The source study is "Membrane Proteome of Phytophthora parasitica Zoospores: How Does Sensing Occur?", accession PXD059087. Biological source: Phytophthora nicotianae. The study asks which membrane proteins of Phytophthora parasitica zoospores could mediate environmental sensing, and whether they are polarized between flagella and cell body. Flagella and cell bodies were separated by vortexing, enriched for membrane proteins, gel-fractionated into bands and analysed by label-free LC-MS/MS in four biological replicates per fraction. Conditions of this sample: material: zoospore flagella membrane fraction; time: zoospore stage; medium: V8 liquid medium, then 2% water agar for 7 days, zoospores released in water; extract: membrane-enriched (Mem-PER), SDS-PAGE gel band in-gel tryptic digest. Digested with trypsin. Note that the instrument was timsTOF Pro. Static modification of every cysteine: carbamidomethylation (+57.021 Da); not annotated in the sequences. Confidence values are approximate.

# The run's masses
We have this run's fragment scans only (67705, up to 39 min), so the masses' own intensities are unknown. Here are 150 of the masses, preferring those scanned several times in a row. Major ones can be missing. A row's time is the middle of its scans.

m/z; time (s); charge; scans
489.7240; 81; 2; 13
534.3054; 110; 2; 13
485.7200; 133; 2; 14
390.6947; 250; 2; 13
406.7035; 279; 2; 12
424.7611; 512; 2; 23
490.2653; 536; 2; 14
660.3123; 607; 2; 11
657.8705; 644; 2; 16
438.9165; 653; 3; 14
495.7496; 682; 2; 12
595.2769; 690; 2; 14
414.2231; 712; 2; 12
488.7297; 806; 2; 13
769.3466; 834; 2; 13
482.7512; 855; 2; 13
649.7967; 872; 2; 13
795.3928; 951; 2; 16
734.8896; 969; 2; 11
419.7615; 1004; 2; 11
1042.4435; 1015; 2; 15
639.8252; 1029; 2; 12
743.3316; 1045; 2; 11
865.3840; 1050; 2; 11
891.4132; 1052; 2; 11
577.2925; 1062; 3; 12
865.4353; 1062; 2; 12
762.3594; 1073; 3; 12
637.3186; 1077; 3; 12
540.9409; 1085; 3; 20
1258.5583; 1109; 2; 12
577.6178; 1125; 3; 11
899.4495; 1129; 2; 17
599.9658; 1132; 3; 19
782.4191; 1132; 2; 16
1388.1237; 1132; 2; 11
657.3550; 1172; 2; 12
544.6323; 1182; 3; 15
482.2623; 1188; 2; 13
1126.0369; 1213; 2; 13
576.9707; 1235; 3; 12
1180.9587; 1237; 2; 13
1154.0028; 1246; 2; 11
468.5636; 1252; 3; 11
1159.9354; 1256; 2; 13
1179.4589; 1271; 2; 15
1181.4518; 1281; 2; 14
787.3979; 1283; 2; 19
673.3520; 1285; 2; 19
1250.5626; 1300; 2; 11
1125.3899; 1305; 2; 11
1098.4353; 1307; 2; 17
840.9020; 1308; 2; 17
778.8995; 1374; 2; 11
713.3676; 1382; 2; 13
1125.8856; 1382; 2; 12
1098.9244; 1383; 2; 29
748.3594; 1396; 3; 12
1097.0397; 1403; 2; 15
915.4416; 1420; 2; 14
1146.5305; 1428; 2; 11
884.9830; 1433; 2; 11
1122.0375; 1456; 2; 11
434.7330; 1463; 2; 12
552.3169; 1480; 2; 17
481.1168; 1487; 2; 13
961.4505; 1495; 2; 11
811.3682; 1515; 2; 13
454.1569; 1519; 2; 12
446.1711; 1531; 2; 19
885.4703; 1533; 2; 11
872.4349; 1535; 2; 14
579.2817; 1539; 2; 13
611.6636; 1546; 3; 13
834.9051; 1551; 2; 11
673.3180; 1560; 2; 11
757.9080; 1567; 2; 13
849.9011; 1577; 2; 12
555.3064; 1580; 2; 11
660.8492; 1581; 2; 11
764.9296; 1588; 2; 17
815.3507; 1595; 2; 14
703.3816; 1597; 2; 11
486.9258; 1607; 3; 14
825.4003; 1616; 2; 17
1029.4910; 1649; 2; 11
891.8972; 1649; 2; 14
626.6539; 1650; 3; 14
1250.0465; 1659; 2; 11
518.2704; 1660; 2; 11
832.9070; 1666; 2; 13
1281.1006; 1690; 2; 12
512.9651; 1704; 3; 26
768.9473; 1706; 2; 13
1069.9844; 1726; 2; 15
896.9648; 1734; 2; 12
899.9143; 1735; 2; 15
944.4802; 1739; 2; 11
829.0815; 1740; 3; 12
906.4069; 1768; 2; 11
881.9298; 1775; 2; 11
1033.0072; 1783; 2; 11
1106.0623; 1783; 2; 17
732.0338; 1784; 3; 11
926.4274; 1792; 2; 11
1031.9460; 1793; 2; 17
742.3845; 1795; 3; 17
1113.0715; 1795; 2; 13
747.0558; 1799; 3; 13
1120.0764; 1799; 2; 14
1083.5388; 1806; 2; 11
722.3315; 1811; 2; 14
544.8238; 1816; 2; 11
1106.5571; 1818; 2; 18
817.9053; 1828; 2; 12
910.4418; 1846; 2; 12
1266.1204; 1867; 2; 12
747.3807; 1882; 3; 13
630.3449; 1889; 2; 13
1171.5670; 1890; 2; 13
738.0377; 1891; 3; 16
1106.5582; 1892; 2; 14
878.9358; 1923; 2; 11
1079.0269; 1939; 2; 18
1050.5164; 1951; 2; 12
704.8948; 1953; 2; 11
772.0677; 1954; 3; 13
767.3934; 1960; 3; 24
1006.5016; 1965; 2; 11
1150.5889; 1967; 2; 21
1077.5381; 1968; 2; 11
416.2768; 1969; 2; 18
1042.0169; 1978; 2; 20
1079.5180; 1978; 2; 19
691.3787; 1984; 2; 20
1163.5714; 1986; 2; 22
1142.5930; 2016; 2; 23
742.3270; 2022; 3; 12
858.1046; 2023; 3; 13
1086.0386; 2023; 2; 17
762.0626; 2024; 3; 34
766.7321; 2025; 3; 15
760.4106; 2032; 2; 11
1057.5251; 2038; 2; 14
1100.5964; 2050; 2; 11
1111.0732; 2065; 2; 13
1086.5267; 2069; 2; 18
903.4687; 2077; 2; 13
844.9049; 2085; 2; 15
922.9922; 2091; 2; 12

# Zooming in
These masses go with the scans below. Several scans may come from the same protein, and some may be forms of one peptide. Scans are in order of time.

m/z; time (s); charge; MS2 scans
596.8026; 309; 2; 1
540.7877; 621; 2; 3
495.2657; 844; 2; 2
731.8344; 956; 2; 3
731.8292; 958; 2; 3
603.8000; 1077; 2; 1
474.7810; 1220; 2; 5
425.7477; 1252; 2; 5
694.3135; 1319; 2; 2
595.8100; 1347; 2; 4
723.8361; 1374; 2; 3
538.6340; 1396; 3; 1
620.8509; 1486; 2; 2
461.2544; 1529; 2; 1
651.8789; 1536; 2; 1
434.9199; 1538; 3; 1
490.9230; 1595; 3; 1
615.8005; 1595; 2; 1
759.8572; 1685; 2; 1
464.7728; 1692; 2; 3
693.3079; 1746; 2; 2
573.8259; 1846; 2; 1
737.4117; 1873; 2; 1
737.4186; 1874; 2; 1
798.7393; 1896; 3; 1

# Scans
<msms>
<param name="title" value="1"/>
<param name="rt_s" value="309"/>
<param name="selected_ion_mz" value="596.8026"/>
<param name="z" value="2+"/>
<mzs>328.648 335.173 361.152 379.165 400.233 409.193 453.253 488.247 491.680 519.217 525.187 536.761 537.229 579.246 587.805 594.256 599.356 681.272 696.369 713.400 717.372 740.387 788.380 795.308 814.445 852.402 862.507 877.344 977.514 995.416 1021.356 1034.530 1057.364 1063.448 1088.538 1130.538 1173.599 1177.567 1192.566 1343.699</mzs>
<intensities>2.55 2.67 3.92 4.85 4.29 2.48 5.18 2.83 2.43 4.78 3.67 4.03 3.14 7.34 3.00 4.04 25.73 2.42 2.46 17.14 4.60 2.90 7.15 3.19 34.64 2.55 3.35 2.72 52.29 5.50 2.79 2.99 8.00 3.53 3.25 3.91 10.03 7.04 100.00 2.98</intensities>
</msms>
Fragment assignments:
599.356,y5
713.400,y6
814.445,y7
977.514,y8
379.165,b3
594.256,b5
696.369,y6-NH3
1088.538,y9-NH3
361.152,b3-H2O
587.805,p-H2O++
453.253,internal-NPQI
Best hit: SQYTNPQINK
Confidence in the match: 0.90
Source protein: Phosphomannomutase (AM588_10001521, A0A0W8CUK6)

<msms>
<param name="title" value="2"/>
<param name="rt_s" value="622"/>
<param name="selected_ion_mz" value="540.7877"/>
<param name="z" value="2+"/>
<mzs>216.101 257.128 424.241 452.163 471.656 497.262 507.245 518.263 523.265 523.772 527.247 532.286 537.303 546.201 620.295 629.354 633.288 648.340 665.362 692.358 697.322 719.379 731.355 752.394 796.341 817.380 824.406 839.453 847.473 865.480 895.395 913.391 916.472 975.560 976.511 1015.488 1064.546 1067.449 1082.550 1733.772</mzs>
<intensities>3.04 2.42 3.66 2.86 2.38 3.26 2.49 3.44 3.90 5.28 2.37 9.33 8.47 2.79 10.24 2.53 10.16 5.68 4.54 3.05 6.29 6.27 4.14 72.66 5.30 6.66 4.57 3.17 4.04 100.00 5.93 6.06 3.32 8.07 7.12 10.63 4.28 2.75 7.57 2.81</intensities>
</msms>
Fragment assignments: no assignments
Best hit: none found

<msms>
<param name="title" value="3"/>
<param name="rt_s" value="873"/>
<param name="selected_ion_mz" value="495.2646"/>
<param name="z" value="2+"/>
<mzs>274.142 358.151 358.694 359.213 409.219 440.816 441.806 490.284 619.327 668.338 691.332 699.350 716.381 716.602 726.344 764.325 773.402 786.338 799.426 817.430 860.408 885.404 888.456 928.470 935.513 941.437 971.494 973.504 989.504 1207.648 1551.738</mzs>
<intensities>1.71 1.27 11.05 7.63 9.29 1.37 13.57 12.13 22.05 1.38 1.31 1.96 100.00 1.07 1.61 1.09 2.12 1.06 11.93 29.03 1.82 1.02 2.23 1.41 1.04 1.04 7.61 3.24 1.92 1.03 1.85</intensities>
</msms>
Fragment assignments:
490.284,y4
619.327,y5
716.381,y6
358.694,y6++
817.430,y7
409.219,y7++
274.142,b3
699.350,y6-NH3
799.426,y7-H2O
Best hit: TATPEMLAR
Confidence in the match: 0.90
Source protein: Phosphomannomutase (AM588_10001521, A0A0W8CUK6)

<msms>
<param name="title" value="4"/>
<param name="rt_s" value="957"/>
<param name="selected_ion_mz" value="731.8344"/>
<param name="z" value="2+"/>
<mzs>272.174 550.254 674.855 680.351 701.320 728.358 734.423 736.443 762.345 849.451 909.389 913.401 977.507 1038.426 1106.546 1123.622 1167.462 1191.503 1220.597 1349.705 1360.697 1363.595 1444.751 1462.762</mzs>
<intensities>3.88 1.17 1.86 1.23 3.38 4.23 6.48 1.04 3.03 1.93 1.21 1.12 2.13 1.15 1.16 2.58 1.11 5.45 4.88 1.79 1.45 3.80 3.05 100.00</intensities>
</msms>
Fragment assignments:
272.174,y2
550.254,y4
762.345,y6
909.389,y7
1038.426,y8
1167.462,y9
1363.595,y11
701.320,b6
913.401,b8
1191.503,b10
Best hit: VPVEEM(ox)PDYDPR
Confidence in the match: 0.99
Source protein: Oxysterol-binding protein 9 (AM587_10009624, W2LN52)
Likely also present: IKNEQDPTLTFR/2 at m/z 731.39, with b6 728.358, y6 734.423, y7 849.451, y8 977.507, y9 1106.546, y10 1220.597

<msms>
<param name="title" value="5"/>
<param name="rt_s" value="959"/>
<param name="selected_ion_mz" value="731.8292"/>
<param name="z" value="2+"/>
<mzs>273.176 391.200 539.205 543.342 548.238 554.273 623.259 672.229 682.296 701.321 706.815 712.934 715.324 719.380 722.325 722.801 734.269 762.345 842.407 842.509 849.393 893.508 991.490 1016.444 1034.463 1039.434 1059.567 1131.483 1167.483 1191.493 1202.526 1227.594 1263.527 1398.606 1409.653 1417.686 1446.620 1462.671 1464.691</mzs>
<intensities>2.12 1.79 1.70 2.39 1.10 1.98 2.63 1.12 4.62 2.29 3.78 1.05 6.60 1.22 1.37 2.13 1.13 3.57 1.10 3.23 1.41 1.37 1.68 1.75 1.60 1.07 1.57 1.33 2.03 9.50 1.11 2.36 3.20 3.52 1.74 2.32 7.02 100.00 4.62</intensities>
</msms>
Same precursor as scan 4 and at about the same time. The peaks in common include that scan's b6, b10, y6 and y9.
Fragment assignments:
762.345,y6
1167.483,y9
682.296,y11++
701.321,b6
1191.493,b10
Best hit: VPVEEM(ox)PDYDPR
Confidence in the match: 0.90
Source protein: Oxysterol-binding protein 9 (AM587_10009624, W2LN52)

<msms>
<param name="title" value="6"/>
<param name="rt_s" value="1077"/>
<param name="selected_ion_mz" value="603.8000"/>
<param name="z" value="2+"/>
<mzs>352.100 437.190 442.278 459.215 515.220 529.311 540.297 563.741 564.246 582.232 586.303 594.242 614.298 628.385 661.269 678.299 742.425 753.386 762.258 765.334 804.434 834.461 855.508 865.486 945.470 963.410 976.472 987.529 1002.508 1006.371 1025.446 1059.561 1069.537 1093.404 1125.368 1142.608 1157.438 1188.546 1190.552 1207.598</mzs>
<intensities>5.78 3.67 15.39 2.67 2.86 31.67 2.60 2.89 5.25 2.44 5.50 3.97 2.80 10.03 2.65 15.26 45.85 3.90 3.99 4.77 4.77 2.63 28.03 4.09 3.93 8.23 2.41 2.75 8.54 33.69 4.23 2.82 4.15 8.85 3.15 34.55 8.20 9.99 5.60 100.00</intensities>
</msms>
Fragment assignments:
442.278,y4
529.311,y5
628.385,y6
742.425,y7
855.508,y8
1059.561,y10
352.100,b3
678.299,b6
765.334,b7
614.298,b6-CH4SO
661.269,b6-NH3
Best hit: M(ox)GM(ox)INVSPIGR
Confidence in the match: 0.99
Source protein: Phosphomannomutase (AM588_10001521, A0A0W8CUK6)

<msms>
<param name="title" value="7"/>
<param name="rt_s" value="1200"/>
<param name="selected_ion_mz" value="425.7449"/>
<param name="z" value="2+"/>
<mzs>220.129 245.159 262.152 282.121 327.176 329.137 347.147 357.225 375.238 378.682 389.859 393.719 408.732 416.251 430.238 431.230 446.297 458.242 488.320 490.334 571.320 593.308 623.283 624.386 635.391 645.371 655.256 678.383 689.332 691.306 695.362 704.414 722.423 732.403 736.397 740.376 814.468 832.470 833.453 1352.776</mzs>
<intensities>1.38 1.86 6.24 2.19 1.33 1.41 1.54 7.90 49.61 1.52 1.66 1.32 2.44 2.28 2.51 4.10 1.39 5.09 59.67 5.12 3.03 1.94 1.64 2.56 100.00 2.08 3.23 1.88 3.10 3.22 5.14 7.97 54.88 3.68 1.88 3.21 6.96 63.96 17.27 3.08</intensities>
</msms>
Fragment assignments:
262.152,y2
375.238,y3
488.320,y4
635.391,y5
722.423,y6
357.225,y3-H2O
704.414,y6-H2O
458.242,b4-H2O
Best hit: QSFLLSR
Confidence in the match: 0.99
Source protein: Oxysterol-binding protein 9 (AM587_10009624, W2LN52)

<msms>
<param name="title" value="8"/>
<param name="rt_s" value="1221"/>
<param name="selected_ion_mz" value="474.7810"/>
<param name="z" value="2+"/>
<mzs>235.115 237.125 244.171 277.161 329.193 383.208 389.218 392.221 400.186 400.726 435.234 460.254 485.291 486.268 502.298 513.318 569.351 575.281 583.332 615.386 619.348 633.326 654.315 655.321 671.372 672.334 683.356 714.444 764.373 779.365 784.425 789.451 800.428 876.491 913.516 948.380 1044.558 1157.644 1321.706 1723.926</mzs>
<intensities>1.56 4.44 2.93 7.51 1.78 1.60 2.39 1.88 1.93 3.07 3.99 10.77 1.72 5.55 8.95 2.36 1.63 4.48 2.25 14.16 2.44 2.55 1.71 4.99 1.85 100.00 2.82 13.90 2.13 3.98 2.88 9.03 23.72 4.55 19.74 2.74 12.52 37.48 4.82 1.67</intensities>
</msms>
Fragment assignments:
389.218,y3
502.298,y4
615.386,y5
714.444,y6
784.425,b7-H2O
Best hit: SFVIINQK
Confidence in the match: 0.90
Source protein: T-complex protein 1, zeta subunit (L914_18372, W2MGC9)

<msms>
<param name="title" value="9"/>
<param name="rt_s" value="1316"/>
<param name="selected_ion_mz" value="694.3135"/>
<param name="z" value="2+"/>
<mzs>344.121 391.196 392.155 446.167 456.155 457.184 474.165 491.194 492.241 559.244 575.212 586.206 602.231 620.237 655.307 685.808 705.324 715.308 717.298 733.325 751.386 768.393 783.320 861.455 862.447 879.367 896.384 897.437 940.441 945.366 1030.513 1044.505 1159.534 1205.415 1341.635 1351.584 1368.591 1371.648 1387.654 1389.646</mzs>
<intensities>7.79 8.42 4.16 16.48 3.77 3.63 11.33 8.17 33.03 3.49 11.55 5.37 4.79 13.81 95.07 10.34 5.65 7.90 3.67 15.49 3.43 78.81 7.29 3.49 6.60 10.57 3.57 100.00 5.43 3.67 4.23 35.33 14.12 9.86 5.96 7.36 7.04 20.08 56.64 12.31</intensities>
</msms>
Fragment assignments:
391.196,y3
492.241,y4
655.307,y5
768.393,y6
897.437,y7
1044.505,y8
1159.534,y9
344.121,b4
491.194,b5
620.237,b6
733.325,b7
896.384,b8
474.165,b5-NH3
602.231,b6-H2O
715.308,b7-H2O
879.367,b8-NH3
705.324,a7
685.808,p-NH3++
Best hit: GGNDFEIYTSER
Confidence in the match: 0.99
Source protein: Phosphomannomutase (AM588_10001521, A0A0W8CUK6)

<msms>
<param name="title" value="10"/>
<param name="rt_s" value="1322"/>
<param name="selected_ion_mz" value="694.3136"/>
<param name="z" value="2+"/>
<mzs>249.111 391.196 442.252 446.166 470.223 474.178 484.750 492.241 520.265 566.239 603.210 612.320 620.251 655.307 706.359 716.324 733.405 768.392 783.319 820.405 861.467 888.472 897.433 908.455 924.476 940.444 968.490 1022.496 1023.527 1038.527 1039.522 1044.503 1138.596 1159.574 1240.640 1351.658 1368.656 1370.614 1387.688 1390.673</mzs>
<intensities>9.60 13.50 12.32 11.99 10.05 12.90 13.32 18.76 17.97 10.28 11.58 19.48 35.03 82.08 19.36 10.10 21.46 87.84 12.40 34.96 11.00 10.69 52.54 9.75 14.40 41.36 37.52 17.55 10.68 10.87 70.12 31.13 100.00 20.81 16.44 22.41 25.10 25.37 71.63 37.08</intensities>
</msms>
Same precursor as scan 9 and at about the same time. The peaks in common include scan 9's y3, y4, y5, y6, y7 and y8.
Fragment assignments:
391.196,y3
492.241,y4
655.307,y5
768.392,y6
897.433,y7
1044.503,y8
603.210,b6-NH3
Best hit: GGNDFEIYTSER
Confidence in the match: 0.99
Source protein: Phosphomannomutase (AM588_10001521, A0A0W8CUK6)

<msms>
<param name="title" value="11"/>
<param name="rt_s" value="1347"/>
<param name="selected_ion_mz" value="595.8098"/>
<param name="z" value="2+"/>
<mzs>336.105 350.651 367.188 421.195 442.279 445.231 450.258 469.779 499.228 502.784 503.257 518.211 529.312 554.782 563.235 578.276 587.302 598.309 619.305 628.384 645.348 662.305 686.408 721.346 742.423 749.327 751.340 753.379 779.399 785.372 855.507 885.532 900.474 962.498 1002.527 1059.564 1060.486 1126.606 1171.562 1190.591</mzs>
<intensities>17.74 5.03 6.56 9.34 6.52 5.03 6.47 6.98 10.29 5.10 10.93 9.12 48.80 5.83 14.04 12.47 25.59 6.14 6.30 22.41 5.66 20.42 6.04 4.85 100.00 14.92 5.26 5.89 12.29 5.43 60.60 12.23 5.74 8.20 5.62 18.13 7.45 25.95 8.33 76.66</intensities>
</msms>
Relative to scan 6, the neutral mass is about 15.98 Da lighter. Recurring here: that scan's y4, y5, y6, y7, y8 and y10. Shifted by that mass: scan 6's b6 to 662.305.
Fragment assignments:
442.279,y4
529.312,y5
628.384,y6
742.423,y7
855.507,y8
1059.564,y10
336.105,b3
563.235,b5
662.305,b6
749.327,b7
Best hit: MGM(ox)INVSPIGR
Confidence in the match: 0.95
Source protein: Phosphomannomutase (AM588_10001521, A0A0W8CUK6)

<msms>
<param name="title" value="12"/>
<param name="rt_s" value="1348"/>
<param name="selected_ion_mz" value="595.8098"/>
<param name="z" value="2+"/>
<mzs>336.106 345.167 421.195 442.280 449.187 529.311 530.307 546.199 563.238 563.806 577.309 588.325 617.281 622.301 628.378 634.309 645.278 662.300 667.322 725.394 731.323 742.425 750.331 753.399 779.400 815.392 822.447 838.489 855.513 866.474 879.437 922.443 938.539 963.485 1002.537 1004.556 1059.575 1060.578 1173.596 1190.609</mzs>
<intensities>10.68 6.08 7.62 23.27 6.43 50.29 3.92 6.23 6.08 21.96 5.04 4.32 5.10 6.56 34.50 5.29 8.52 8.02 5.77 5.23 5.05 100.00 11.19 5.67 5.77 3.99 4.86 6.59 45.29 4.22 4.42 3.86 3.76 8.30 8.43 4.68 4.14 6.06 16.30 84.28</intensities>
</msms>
Same precursor as scan 11 and at about the same time. The peaks in common include scan 11's b5, b6, y4, y5, y6, y7, y8 and y10.
Fragment assignments:
442.280,y4
529.311,y5
628.378,y6
742.425,y7
855.513,y8
1002.537,y9
1059.575,y10
336.106,b3
449.187,b4
563.238,b5
662.300,b6
725.394,y7-NH3
838.489,y8-NH3
938.539,y9-CH4SO
546.199,b5-NH3
645.278,b6-NH3
731.323,b7-H2O
421.195,a4
634.309,a6
563.806,p-CH4SO++
1190.609,p
Best hit: MGM(ox)INVSPIGR
Confidence in the match: 0.95
Other possibilities: M(ox)GMINVSPIGR (confidence 0.05)
Localization is not certain.
Source protein: Phosphomannomutase (AM588_10001521, A0A0W8CUK6)

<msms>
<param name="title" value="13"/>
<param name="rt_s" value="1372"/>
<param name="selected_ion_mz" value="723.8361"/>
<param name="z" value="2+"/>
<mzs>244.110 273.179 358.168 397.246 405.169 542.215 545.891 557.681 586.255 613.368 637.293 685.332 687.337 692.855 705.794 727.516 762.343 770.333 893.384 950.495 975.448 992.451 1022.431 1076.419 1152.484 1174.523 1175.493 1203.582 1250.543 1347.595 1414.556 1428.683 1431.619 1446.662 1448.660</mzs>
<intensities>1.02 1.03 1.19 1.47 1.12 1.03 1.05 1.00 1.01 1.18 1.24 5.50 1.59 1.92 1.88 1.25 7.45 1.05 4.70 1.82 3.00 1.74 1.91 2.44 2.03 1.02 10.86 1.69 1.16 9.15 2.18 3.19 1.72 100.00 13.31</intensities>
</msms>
Relative to scan 5, the neutral mass is about 15.99 Da lighter. Recurring here: scan 5's y6. Shifted by that mass: that scan's b6 to 685.332, b10 to 1175.493.
Fragment assignments:
762.343,y6
893.384,y7
1022.431,y8
1250.543,y10
1347.595,y11
685.332,b6
1175.493,b10
1446.662,p
586.255,internal-PVEEM
Best hit: VPVEEMPDYDPR
Confidence in the match: 0.99
Source protein: Oxysterol-binding protein 9 (AM587_10009624, W2LN52)

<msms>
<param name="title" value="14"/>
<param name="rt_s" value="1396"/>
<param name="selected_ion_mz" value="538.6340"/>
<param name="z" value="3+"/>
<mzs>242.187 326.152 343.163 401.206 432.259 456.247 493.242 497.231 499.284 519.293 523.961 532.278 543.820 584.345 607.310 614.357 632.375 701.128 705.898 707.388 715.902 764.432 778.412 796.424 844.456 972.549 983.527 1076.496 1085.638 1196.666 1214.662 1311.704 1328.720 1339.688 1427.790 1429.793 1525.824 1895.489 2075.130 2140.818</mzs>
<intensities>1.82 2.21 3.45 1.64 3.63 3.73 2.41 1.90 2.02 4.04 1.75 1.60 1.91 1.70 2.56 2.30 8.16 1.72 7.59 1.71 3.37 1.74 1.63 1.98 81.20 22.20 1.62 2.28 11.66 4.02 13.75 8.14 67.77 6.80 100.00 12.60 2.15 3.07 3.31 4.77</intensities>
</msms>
Fragment assignments:
432.259,y4
519.293,y5
632.375,y6
844.456,y8
972.549,y9
1085.638,y10
1328.720,y12
1427.790,y13
614.357,y6-H2O
1196.666,y11-H2O
1311.704,y12-NH3
242.187,internal-LK
343.163,internal-VNE
456.247,internal-VNEL
Best hit: SVVNELKPDISGTVR
Confidence in the match: 0.99
Source protein: Oxysterol-binding protein 9 (AM587_10009624, W2LN52)

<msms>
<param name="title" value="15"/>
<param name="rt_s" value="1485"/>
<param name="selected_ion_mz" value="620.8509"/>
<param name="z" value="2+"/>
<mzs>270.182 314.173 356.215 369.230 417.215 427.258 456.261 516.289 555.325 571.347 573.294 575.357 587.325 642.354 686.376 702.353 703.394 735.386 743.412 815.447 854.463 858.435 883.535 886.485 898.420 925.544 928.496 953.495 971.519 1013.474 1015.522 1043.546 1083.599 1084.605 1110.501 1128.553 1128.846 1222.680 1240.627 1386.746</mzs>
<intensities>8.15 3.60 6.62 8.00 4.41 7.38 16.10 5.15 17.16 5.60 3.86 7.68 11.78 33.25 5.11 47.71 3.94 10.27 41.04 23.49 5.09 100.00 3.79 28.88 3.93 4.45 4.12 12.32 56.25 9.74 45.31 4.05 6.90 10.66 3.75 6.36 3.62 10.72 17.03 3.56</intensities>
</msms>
Fragment assignments:
369.230,y3
456.261,y4
555.325,y5
642.354,y6
743.412,y7
858.435,y8
971.519,y9
1084.605,y10
270.182,b3
686.376,b7
953.495,y9-H2O
854.463,b9-H2O
Best hit: GVILDTSVSPPR
Confidence in the match: 0.99
Source protein: Oxysterol-binding protein 9 (AM587_10009624, W2LN52)
Likely also present: ILEAIDAVQNR/2 at m/z 621.35, with b4 427.258, y4 516.289, y5 587.325, y6 702.353, y9 1015.522

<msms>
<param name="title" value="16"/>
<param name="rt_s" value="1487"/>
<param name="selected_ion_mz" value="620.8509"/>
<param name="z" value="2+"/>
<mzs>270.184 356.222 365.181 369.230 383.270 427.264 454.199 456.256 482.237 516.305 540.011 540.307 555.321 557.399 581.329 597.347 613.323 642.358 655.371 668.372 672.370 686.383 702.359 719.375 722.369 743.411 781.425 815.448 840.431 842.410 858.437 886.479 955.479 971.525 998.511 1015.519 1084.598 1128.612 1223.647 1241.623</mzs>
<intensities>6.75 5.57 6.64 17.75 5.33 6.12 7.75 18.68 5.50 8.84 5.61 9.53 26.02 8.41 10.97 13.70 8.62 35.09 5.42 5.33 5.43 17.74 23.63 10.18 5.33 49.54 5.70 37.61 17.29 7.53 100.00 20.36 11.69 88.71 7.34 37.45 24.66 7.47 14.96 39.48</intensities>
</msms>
Same precursor as scan 15 and at about the same time. The peaks in common include scan 15's y3, y4, y5, y6, y7, y8, y9 and y10.
Fragment assignments:
369.230,y3
456.256,y4
555.321,y5
642.358,y6
743.411,y7
858.437,y8
971.525,y9
1084.598,y10
270.184,b3
383.270,b4
686.383,b7
840.431,y8-H2O
581.329,b6-H2O
668.372,b7-H2O
Best hit: GVILDTSVSPPR
Confidence in the match: 0.99
Source protein: Oxysterol-binding protein 9 (AM587_10009624, W2LN52)
Likely also present: ILEAIDAVQNR/2 at m/z 621.35, with b3 356.222, b6 655.371, y6 702.359, y7 815.448, y8 886.479, y9 1015.519, y10 1128.612

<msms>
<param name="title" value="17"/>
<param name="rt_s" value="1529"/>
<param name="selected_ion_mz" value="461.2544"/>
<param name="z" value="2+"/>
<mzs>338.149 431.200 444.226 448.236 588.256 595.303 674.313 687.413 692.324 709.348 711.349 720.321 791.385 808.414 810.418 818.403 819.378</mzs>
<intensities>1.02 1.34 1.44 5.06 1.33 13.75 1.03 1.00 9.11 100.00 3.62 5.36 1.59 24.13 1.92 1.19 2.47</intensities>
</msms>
Fragment assignments:
448.236,y3
595.303,y4
709.348,y5
808.414,y6
431.200,y3-NH3
692.324,y5-NH3
791.385,y6-NH3
Best hit: LVNFCLR
Confidence in the match: 0.99
Source protein: Phosphomannomutase (AM588_10001521, A0A0W8CUK6)

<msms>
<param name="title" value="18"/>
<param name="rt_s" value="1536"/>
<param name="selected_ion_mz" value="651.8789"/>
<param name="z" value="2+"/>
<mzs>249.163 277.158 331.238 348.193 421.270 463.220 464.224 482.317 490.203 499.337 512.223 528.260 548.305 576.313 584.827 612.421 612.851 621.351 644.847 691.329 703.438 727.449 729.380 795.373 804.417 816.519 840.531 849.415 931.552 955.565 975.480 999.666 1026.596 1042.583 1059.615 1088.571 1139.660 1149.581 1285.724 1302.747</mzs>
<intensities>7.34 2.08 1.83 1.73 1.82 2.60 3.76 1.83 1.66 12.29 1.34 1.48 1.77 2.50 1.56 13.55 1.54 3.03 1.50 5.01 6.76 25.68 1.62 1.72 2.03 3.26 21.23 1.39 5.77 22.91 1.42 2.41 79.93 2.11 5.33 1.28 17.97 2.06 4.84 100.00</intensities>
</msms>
Fragment assignments:
499.337,y4
612.421,y5
727.449,y6
840.531,y7
955.565,y8
1026.596,y9
277.158,b2
348.193,b3
463.220,b4
691.329,b6
804.417,b7
249.163,a2
1302.747,p
Best hit: YIADLDIPVKR
Confidence in the match: 0.99
Source protein: Phosphomannomutase (AM588_10001521, A0A0W8CUK6)

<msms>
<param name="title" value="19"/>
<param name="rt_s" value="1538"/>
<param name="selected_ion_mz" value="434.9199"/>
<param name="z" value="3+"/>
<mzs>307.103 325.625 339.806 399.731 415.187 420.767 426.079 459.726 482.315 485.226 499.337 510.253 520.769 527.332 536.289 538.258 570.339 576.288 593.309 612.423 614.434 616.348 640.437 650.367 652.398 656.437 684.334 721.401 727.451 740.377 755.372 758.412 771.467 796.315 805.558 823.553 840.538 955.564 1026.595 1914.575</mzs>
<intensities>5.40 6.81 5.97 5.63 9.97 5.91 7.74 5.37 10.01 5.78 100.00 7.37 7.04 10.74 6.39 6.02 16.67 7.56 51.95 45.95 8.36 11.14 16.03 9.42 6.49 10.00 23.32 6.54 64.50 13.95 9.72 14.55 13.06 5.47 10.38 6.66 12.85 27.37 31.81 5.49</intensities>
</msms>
The same neutral mass as scan 18, in a different charge state and at about the same time. Recurring here: scan 18's y4, y5, y6, y7, y8 and y9.
Fragment assignments:
499.337,y4
612.423,y5
727.451,y6
840.538,y7
420.767,y7++
955.564,y8
1026.595,y9
570.339,y10++
482.315,y4-NH3
415.187,internal-ADLD
Best hit: YIADLDIPVKR
Confidence in the match: 0.99
Source protein: Phosphomannomutase (AM588_10001521, A0A0W8CUK6)

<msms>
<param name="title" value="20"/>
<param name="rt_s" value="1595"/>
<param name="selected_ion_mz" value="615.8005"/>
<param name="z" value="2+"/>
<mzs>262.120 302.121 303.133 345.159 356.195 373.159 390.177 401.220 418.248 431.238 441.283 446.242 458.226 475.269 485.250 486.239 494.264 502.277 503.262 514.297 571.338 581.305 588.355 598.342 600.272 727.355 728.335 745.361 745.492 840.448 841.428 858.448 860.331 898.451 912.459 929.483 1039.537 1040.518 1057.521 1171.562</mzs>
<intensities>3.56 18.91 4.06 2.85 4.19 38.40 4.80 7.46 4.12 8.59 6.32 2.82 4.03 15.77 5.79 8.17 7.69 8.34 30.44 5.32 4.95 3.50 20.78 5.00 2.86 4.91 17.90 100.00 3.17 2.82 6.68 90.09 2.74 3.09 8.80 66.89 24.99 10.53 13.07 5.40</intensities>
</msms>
Fragment assignments:
431.238,y3
502.277,y4
745.361,y6
858.448,y7
929.483,y8
302.121,b2
373.159,b3
486.239,b4
485.250,y4-NH3
600.272,y5-NH3
727.355,y6-H2O
728.335,y6-NH3
840.448,y7-H2O
841.428,y7-NH3
912.459,y8-NH3
1039.537,y9-H2O
1040.518,y9-NH3
345.159,a3
Best hit: (ac)-MQALQDAQQR
Confidence in the match: 0.99
Source protein: Oxysterol-binding protein 9 (AM587_10009624, W2LN52)

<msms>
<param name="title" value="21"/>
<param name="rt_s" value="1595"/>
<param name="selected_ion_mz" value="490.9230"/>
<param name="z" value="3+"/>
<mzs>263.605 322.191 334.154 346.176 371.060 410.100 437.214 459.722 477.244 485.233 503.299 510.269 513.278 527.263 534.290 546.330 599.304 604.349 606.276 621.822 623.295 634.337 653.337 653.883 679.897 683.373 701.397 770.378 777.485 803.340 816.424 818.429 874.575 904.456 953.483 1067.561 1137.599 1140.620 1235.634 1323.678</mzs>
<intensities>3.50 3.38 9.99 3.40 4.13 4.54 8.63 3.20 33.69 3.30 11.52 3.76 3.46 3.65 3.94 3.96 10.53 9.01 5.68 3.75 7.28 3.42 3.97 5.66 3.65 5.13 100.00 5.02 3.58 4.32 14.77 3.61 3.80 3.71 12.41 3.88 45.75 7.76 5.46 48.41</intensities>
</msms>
Fragment assignments:
503.299,y4
604.349,y5
701.397,y6
816.424,y7
953.483,y8
477.244,y8++
1137.599,y10
1323.678,y11
334.154,b2
683.373,y6-H2O
653.337,y11-H2O++
322.191,internal-AIH
437.214,internal-AIHD
Best hit: FWAIHDPTTLNR
Confidence in the match: 0.99
Source protein: peptide-methionine (S)-S-oxide reductase (L914_11380, W2N395)

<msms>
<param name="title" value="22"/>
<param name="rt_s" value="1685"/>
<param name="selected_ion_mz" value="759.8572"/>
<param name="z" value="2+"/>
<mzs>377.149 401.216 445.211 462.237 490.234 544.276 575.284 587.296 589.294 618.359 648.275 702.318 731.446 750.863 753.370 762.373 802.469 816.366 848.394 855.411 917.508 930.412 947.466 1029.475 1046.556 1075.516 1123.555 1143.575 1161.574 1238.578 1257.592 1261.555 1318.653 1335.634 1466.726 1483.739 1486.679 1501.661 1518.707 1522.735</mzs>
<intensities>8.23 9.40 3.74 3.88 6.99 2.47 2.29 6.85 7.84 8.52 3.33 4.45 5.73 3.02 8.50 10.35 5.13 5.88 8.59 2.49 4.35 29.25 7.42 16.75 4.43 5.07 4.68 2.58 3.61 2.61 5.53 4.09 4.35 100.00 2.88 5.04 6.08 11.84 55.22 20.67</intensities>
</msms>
Fragment assignments:
401.216,y3
587.296,y4
702.318,y5
816.366,y6
930.412,y7
1029.475,y8
1257.592,y10
377.149,b3
490.234,b4
589.294,b5
462.237,a4
1518.707,p
Best hit: FNDLVNNDWPER
Confidence in the match: 0.99
Source protein: Oxysterol-binding protein 9 (AM587_10009624, W2LN52)

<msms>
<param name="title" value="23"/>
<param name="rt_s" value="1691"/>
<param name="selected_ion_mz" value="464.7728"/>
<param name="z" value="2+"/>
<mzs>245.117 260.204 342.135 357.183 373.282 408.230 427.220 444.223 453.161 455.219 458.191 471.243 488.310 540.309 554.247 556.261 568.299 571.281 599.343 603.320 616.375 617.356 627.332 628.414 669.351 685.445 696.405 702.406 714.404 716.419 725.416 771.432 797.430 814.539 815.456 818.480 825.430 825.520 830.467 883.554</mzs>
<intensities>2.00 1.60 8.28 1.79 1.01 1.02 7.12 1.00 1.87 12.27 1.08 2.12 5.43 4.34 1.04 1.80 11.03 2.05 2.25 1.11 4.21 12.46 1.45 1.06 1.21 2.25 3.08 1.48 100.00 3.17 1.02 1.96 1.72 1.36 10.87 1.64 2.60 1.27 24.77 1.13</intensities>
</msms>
Fragment assignments:
373.282,y3
488.310,y4
617.356,y5
714.404,y6
815.456,y7
408.230,y7++
556.261,b5
669.351,b6
599.343,y5-H2O
696.405,y6-H2O
797.430,y7-H2O
455.219,internal-PEDI
471.243,internal-EDIL
568.299,internal-PEDIL
Best hit: ITPEDILK
Confidence in the match: 0.99
Source protein: T-complex protein 1, zeta subunit (L914_18372, W2MGC9)

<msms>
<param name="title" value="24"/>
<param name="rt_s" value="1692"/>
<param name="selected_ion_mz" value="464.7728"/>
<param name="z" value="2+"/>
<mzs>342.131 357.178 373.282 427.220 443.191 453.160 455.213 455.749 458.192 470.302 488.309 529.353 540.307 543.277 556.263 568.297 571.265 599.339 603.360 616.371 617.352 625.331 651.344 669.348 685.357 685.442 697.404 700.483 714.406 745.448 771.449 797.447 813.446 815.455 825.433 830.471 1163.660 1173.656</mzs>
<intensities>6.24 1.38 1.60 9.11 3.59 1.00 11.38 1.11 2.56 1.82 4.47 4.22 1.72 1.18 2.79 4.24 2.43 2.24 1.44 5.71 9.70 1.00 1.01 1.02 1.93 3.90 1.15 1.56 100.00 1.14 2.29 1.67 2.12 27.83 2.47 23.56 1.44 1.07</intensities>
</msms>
Same precursor as scan 23 and at about the same time. Recurring here: scan 23's b5, b6, y3, y4, y5, y6 and y7.
Fragment assignments:
373.282,y3
488.309,y4
617.352,y5
714.406,y6
815.455,y7
556.263,b5
669.348,b6
470.302,y4-H2O
599.339,y5-H2O
797.447,y7-H2O
342.131,internal-PED
455.213,internal-PEDI
568.297,internal-PEDIL
Best hit: ITPEDILK
Confidence in the match: 0.99
Source protein: T-complex protein 1, zeta subunit (L914_18372, W2MGC9)

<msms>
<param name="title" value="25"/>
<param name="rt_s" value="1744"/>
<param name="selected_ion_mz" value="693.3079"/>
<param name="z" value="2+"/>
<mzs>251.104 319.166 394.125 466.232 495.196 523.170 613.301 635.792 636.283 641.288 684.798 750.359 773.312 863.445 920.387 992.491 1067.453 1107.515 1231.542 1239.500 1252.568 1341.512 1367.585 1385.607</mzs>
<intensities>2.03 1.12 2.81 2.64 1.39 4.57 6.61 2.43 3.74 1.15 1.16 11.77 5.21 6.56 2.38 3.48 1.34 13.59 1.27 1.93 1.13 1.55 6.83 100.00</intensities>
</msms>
Fragment assignments:
319.166,y3
466.232,y4
613.301,y5
750.359,y6
863.445,y7
992.491,y8
1107.515,y9
635.792,y10++
394.125,b3
523.170,b4
773.312,b6
920.387,b7
1067.453,b8
1239.500,b10
1252.568,y10-H2O
251.104,a2
684.798,p-NH3++
1385.607,p
Best hit: DYDEIHFFGDK
Confidence in the match: 0.99
Source protein: Phosphomannomutase (AM588_10001521, A0A0W8CUK6)

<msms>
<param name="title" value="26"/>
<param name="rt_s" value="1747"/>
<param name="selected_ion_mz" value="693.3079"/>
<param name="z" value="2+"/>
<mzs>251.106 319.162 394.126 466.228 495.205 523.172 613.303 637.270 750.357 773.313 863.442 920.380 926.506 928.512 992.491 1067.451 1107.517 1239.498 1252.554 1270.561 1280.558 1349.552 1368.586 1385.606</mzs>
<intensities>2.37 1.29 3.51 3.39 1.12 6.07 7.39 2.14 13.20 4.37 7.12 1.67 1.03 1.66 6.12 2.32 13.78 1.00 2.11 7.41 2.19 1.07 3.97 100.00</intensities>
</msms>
The same precursor as scan 25 and at about the same time. Shared peaks include scan 25's b10, y3, y4, y5, y6, y7, y8 and y9.
Fragment assignments:
319.162,y3
466.228,y4
613.303,y5
750.357,y6
863.442,y7
992.491,y8
1107.517,y9
1270.561,y10
394.126,b3
523.172,b4
773.313,b6
920.380,b7
1067.451,b8
1239.498,b10
1252.554,y10-H2O
251.106,a2
1385.606,p
Best hit: DYDEIHFFGDK
Confidence in the match: 0.99
Source protein: Phosphomannomutase (AM588_10001521, A0A0W8CUK6)

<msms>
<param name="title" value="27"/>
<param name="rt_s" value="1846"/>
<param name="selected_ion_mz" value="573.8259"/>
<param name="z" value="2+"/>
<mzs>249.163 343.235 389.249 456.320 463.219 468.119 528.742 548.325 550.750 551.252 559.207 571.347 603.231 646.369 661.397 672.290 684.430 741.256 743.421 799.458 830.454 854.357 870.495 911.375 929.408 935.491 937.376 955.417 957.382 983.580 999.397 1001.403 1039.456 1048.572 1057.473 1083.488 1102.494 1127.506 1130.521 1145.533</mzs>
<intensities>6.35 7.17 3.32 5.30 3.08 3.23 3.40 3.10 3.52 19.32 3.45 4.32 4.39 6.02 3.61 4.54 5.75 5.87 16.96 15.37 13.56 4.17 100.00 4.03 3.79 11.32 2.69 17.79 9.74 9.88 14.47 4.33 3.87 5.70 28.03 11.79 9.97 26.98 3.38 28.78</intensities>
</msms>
Relative to scan 19, this peptide measures about 156.10 Da lighter. Shifted by that mass: scan 19's y4 to 343.235 (y3 here), y5 to 456.320 (y4 here), y6 to 571.347 (y5 here), y7 to 684.430 (y6 here), y8 to 799.458 (y7 here).
Fragment assignments:
343.235,y3
456.320,y4
571.347,y5
684.430,y6
799.458,y7
870.495,y8
983.580,y9
463.219,b4
249.163,a2
Best hit: YIADLDIPVK
Confidence in the match: 0.99
Source protein: Phosphomannomutase (AM588_10001521, A0A0W8CUK6)

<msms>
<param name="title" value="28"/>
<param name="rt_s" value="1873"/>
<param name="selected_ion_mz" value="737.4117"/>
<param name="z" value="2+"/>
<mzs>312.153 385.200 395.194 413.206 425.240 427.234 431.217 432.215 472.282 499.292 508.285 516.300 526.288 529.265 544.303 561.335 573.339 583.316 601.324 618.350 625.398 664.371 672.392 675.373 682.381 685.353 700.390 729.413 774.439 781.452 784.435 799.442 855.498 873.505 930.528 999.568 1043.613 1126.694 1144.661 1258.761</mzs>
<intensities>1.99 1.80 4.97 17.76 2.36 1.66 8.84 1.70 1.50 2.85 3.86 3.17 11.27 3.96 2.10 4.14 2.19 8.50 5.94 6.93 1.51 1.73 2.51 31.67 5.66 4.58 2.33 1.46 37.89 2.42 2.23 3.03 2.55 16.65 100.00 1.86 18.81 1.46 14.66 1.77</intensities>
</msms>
Fragment assignments:
561.335,y5
618.350,y6
675.373,y7
774.439,y8
873.505,y9
930.528,y10
1043.613,y11
1144.661,y12
431.217,b4
544.303,b5
601.324,b6
700.390,b7
855.498,y9-H2O
664.371,y14-NH3++
312.153,b3-H2O
413.206,b4-H2O
526.288,b5-H2O
583.316,b6-H2O
682.381,b7-H2O
781.452,b8-H2O
672.392,a7
Best hit: ESITIGVVGGSDLVK
Confidence in the match: 0.99
Source protein: Phosphomannomutase (AM588_10001521, A0A0W8CUK6)

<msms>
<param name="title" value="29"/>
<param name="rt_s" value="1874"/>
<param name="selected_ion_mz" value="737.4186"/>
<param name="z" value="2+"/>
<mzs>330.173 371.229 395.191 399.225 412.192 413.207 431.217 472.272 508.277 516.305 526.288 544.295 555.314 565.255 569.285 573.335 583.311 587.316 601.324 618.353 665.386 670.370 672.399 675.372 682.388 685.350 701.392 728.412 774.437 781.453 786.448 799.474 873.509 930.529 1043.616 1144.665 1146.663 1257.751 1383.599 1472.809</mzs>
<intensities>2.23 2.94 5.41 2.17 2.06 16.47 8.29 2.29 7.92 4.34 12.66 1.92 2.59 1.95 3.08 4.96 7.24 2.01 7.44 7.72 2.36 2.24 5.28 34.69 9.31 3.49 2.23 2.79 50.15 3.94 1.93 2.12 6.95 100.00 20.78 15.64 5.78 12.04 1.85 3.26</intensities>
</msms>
The same precursor as scan 28 and at about the same time. Shared peaks include scan 28's b6, y6, y7, y8, y9, y10, y11 and y12.
Fragment assignments:
618.353,y6
675.372,y7
774.437,y8
873.509,y9
930.529,y10
1043.616,y11
1144.665,y12
1257.751,y13
431.217,b4
601.324,b6
413.207,b4-H2O
526.288,b5-H2O
583.311,b6-H2O
682.388,b7-H2O
781.453,b8-H2O
728.412,p-H2O++
371.229,internal-TIGV
Best hit: ESITIGVVGGSDLVK
Confidence in the match: 0.99
Source protein: Phosphomannomutase (AM588_10001521, A0A0W8CUK6)

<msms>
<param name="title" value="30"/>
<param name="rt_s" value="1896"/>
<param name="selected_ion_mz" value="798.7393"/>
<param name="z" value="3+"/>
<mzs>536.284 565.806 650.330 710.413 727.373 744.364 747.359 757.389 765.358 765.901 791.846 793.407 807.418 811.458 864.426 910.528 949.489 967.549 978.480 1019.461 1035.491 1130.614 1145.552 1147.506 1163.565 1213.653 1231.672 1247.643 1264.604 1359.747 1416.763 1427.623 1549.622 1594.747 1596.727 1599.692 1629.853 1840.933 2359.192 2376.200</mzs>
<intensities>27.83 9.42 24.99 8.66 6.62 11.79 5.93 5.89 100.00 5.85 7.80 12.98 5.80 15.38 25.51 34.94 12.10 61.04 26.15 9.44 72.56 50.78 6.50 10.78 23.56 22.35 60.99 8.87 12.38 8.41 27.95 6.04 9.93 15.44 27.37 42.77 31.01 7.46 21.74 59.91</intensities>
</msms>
Fragment assignments:
536.284,y4
650.330,y5
765.358,y6
864.426,y7
978.480,y8
1035.491,y9
1163.565,y10
1264.604,y11
710.413,b7
811.458,b8
910.528,b9
967.549,b10
1130.614,b11
1231.672,b12
1359.747,b13
1416.763,b14
1629.853,b16
747.359,y6-H2O
1145.552,y10-H2O
1213.653,b12-H2O
1840.933,b18-H2O
Best hit: LPGVLETTVGYTQGNVDNPTYR
Confidence in the match: 0.98
Source protein: peptide-methionine (S)-S-oxide reductase (L914_11380, W2N395)

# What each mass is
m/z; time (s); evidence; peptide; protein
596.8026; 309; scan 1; SQYTNPQINK; Phosphomannomutase (A0A0W8CUK6)
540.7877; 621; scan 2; unassigned; -
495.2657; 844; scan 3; TATPEMLAR; Phosphomannomutase (A0A0W8CUK6)
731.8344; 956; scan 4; VPVEEM(ox)PDYDPR; Oxysterol-binding protein 9 (W2LN52)
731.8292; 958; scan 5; VPVEEM(ox)PDYDPR; Oxysterol-binding protein 9 (W2LN52)
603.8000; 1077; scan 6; M(ox)GM(ox)INVSPIGR; Phosphomannomutase (A0A0W8CUK6)
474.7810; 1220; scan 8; SFVIINQK; T-complex protein 1, zeta subunit (W2MGC9)
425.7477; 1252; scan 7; QSFLLSR; Oxysterol-binding protein 9 (W2LN52)
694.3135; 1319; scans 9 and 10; GGNDFEIYTSER; Phosphomannomutase (A0A0W8CUK6)
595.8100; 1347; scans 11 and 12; MGM(ox)INVSPIGR; Phosphomannomutase (A0A0W8CUK6)
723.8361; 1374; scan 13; VPVEEMPDYDPR; Oxysterol-binding protein 9 (W2LN52)
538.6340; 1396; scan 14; SVVNELKPDISGTVR; Oxysterol-binding protein 9 (W2LN52)
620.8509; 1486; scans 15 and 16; GVILDTSVSPPR; Oxysterol-binding protein 9 (W2LN52)
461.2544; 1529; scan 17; LVNFCLR; Phosphomannomutase (A0A0W8CUK6)
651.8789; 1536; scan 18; YIADLDIPVKR; Phosphomannomutase (A0A0W8CUK6)
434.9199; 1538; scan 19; YIADLDIPVKR; Phosphomannomutase (A0A0W8CUK6)
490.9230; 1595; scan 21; FWAIHDPTTLNR; peptide-methionine (S)-S-oxide reductase (W2N395)
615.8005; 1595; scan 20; (ac)-MQALQDAQQR; Oxysterol-binding protein 9 (W2LN52)
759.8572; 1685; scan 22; FNDLVNNDWPER; Oxysterol-binding protein 9 (W2LN52)
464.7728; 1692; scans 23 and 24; ITPEDILK; T-complex protein 1, zeta subunit (W2MGC9)
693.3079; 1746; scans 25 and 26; DYDEIHFFGDK; Phosphomannomutase (A0A0W8CUK6)
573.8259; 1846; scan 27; YIADLDIPVK; Phosphomannomutase (A0A0W8CUK6)
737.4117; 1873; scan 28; ESITIGVVGGSDLVK; Phosphomannomutase (A0A0W8CUK6)
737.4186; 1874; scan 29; ESITIGVVGGSDLVK; Phosphomannomutase (A0A0W8CUK6)
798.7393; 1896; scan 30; LPGVLETTVGYTQGNVDNPTYR; peptide-methionine (S)-S-oxide reductase (W2N395)

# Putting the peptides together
- Scans 1, 3, 6, 9, 10, 11, 12, 17, 18, 19, 25, 26, 27, 28 and 29: 9 peptides of Phosphomannomutase (AM588_10001521, A0A0W8CUK6). These scans cover residues 24-32, 38-52, 90-117, 125-135, 232-242 and 246-257 of its 278 residues.
- Scans 4, 5, 7, 13, 14, 15, 16, 20 and 22: 6 peptides of Oxysterol-binding protein 9 (AM587_10009624, W2LN52). These scans cover residues 1-34, 456-470, 509-515 and 836-847 of its 944 residues.
- Scans 8, 23 and 24: 2 peptides of T-complex protein 1, zeta subunit (L914_18372, W2MGC9). These scans cover residues 138-145 and 291-298 of its 539 residues.
- Scans 21 and 30: 2 peptides of peptide-methionine (S)-S-oxide reductase (L914_11380, W2N395). These scans cover residues 82-103 and 134-145 of its 224 residues.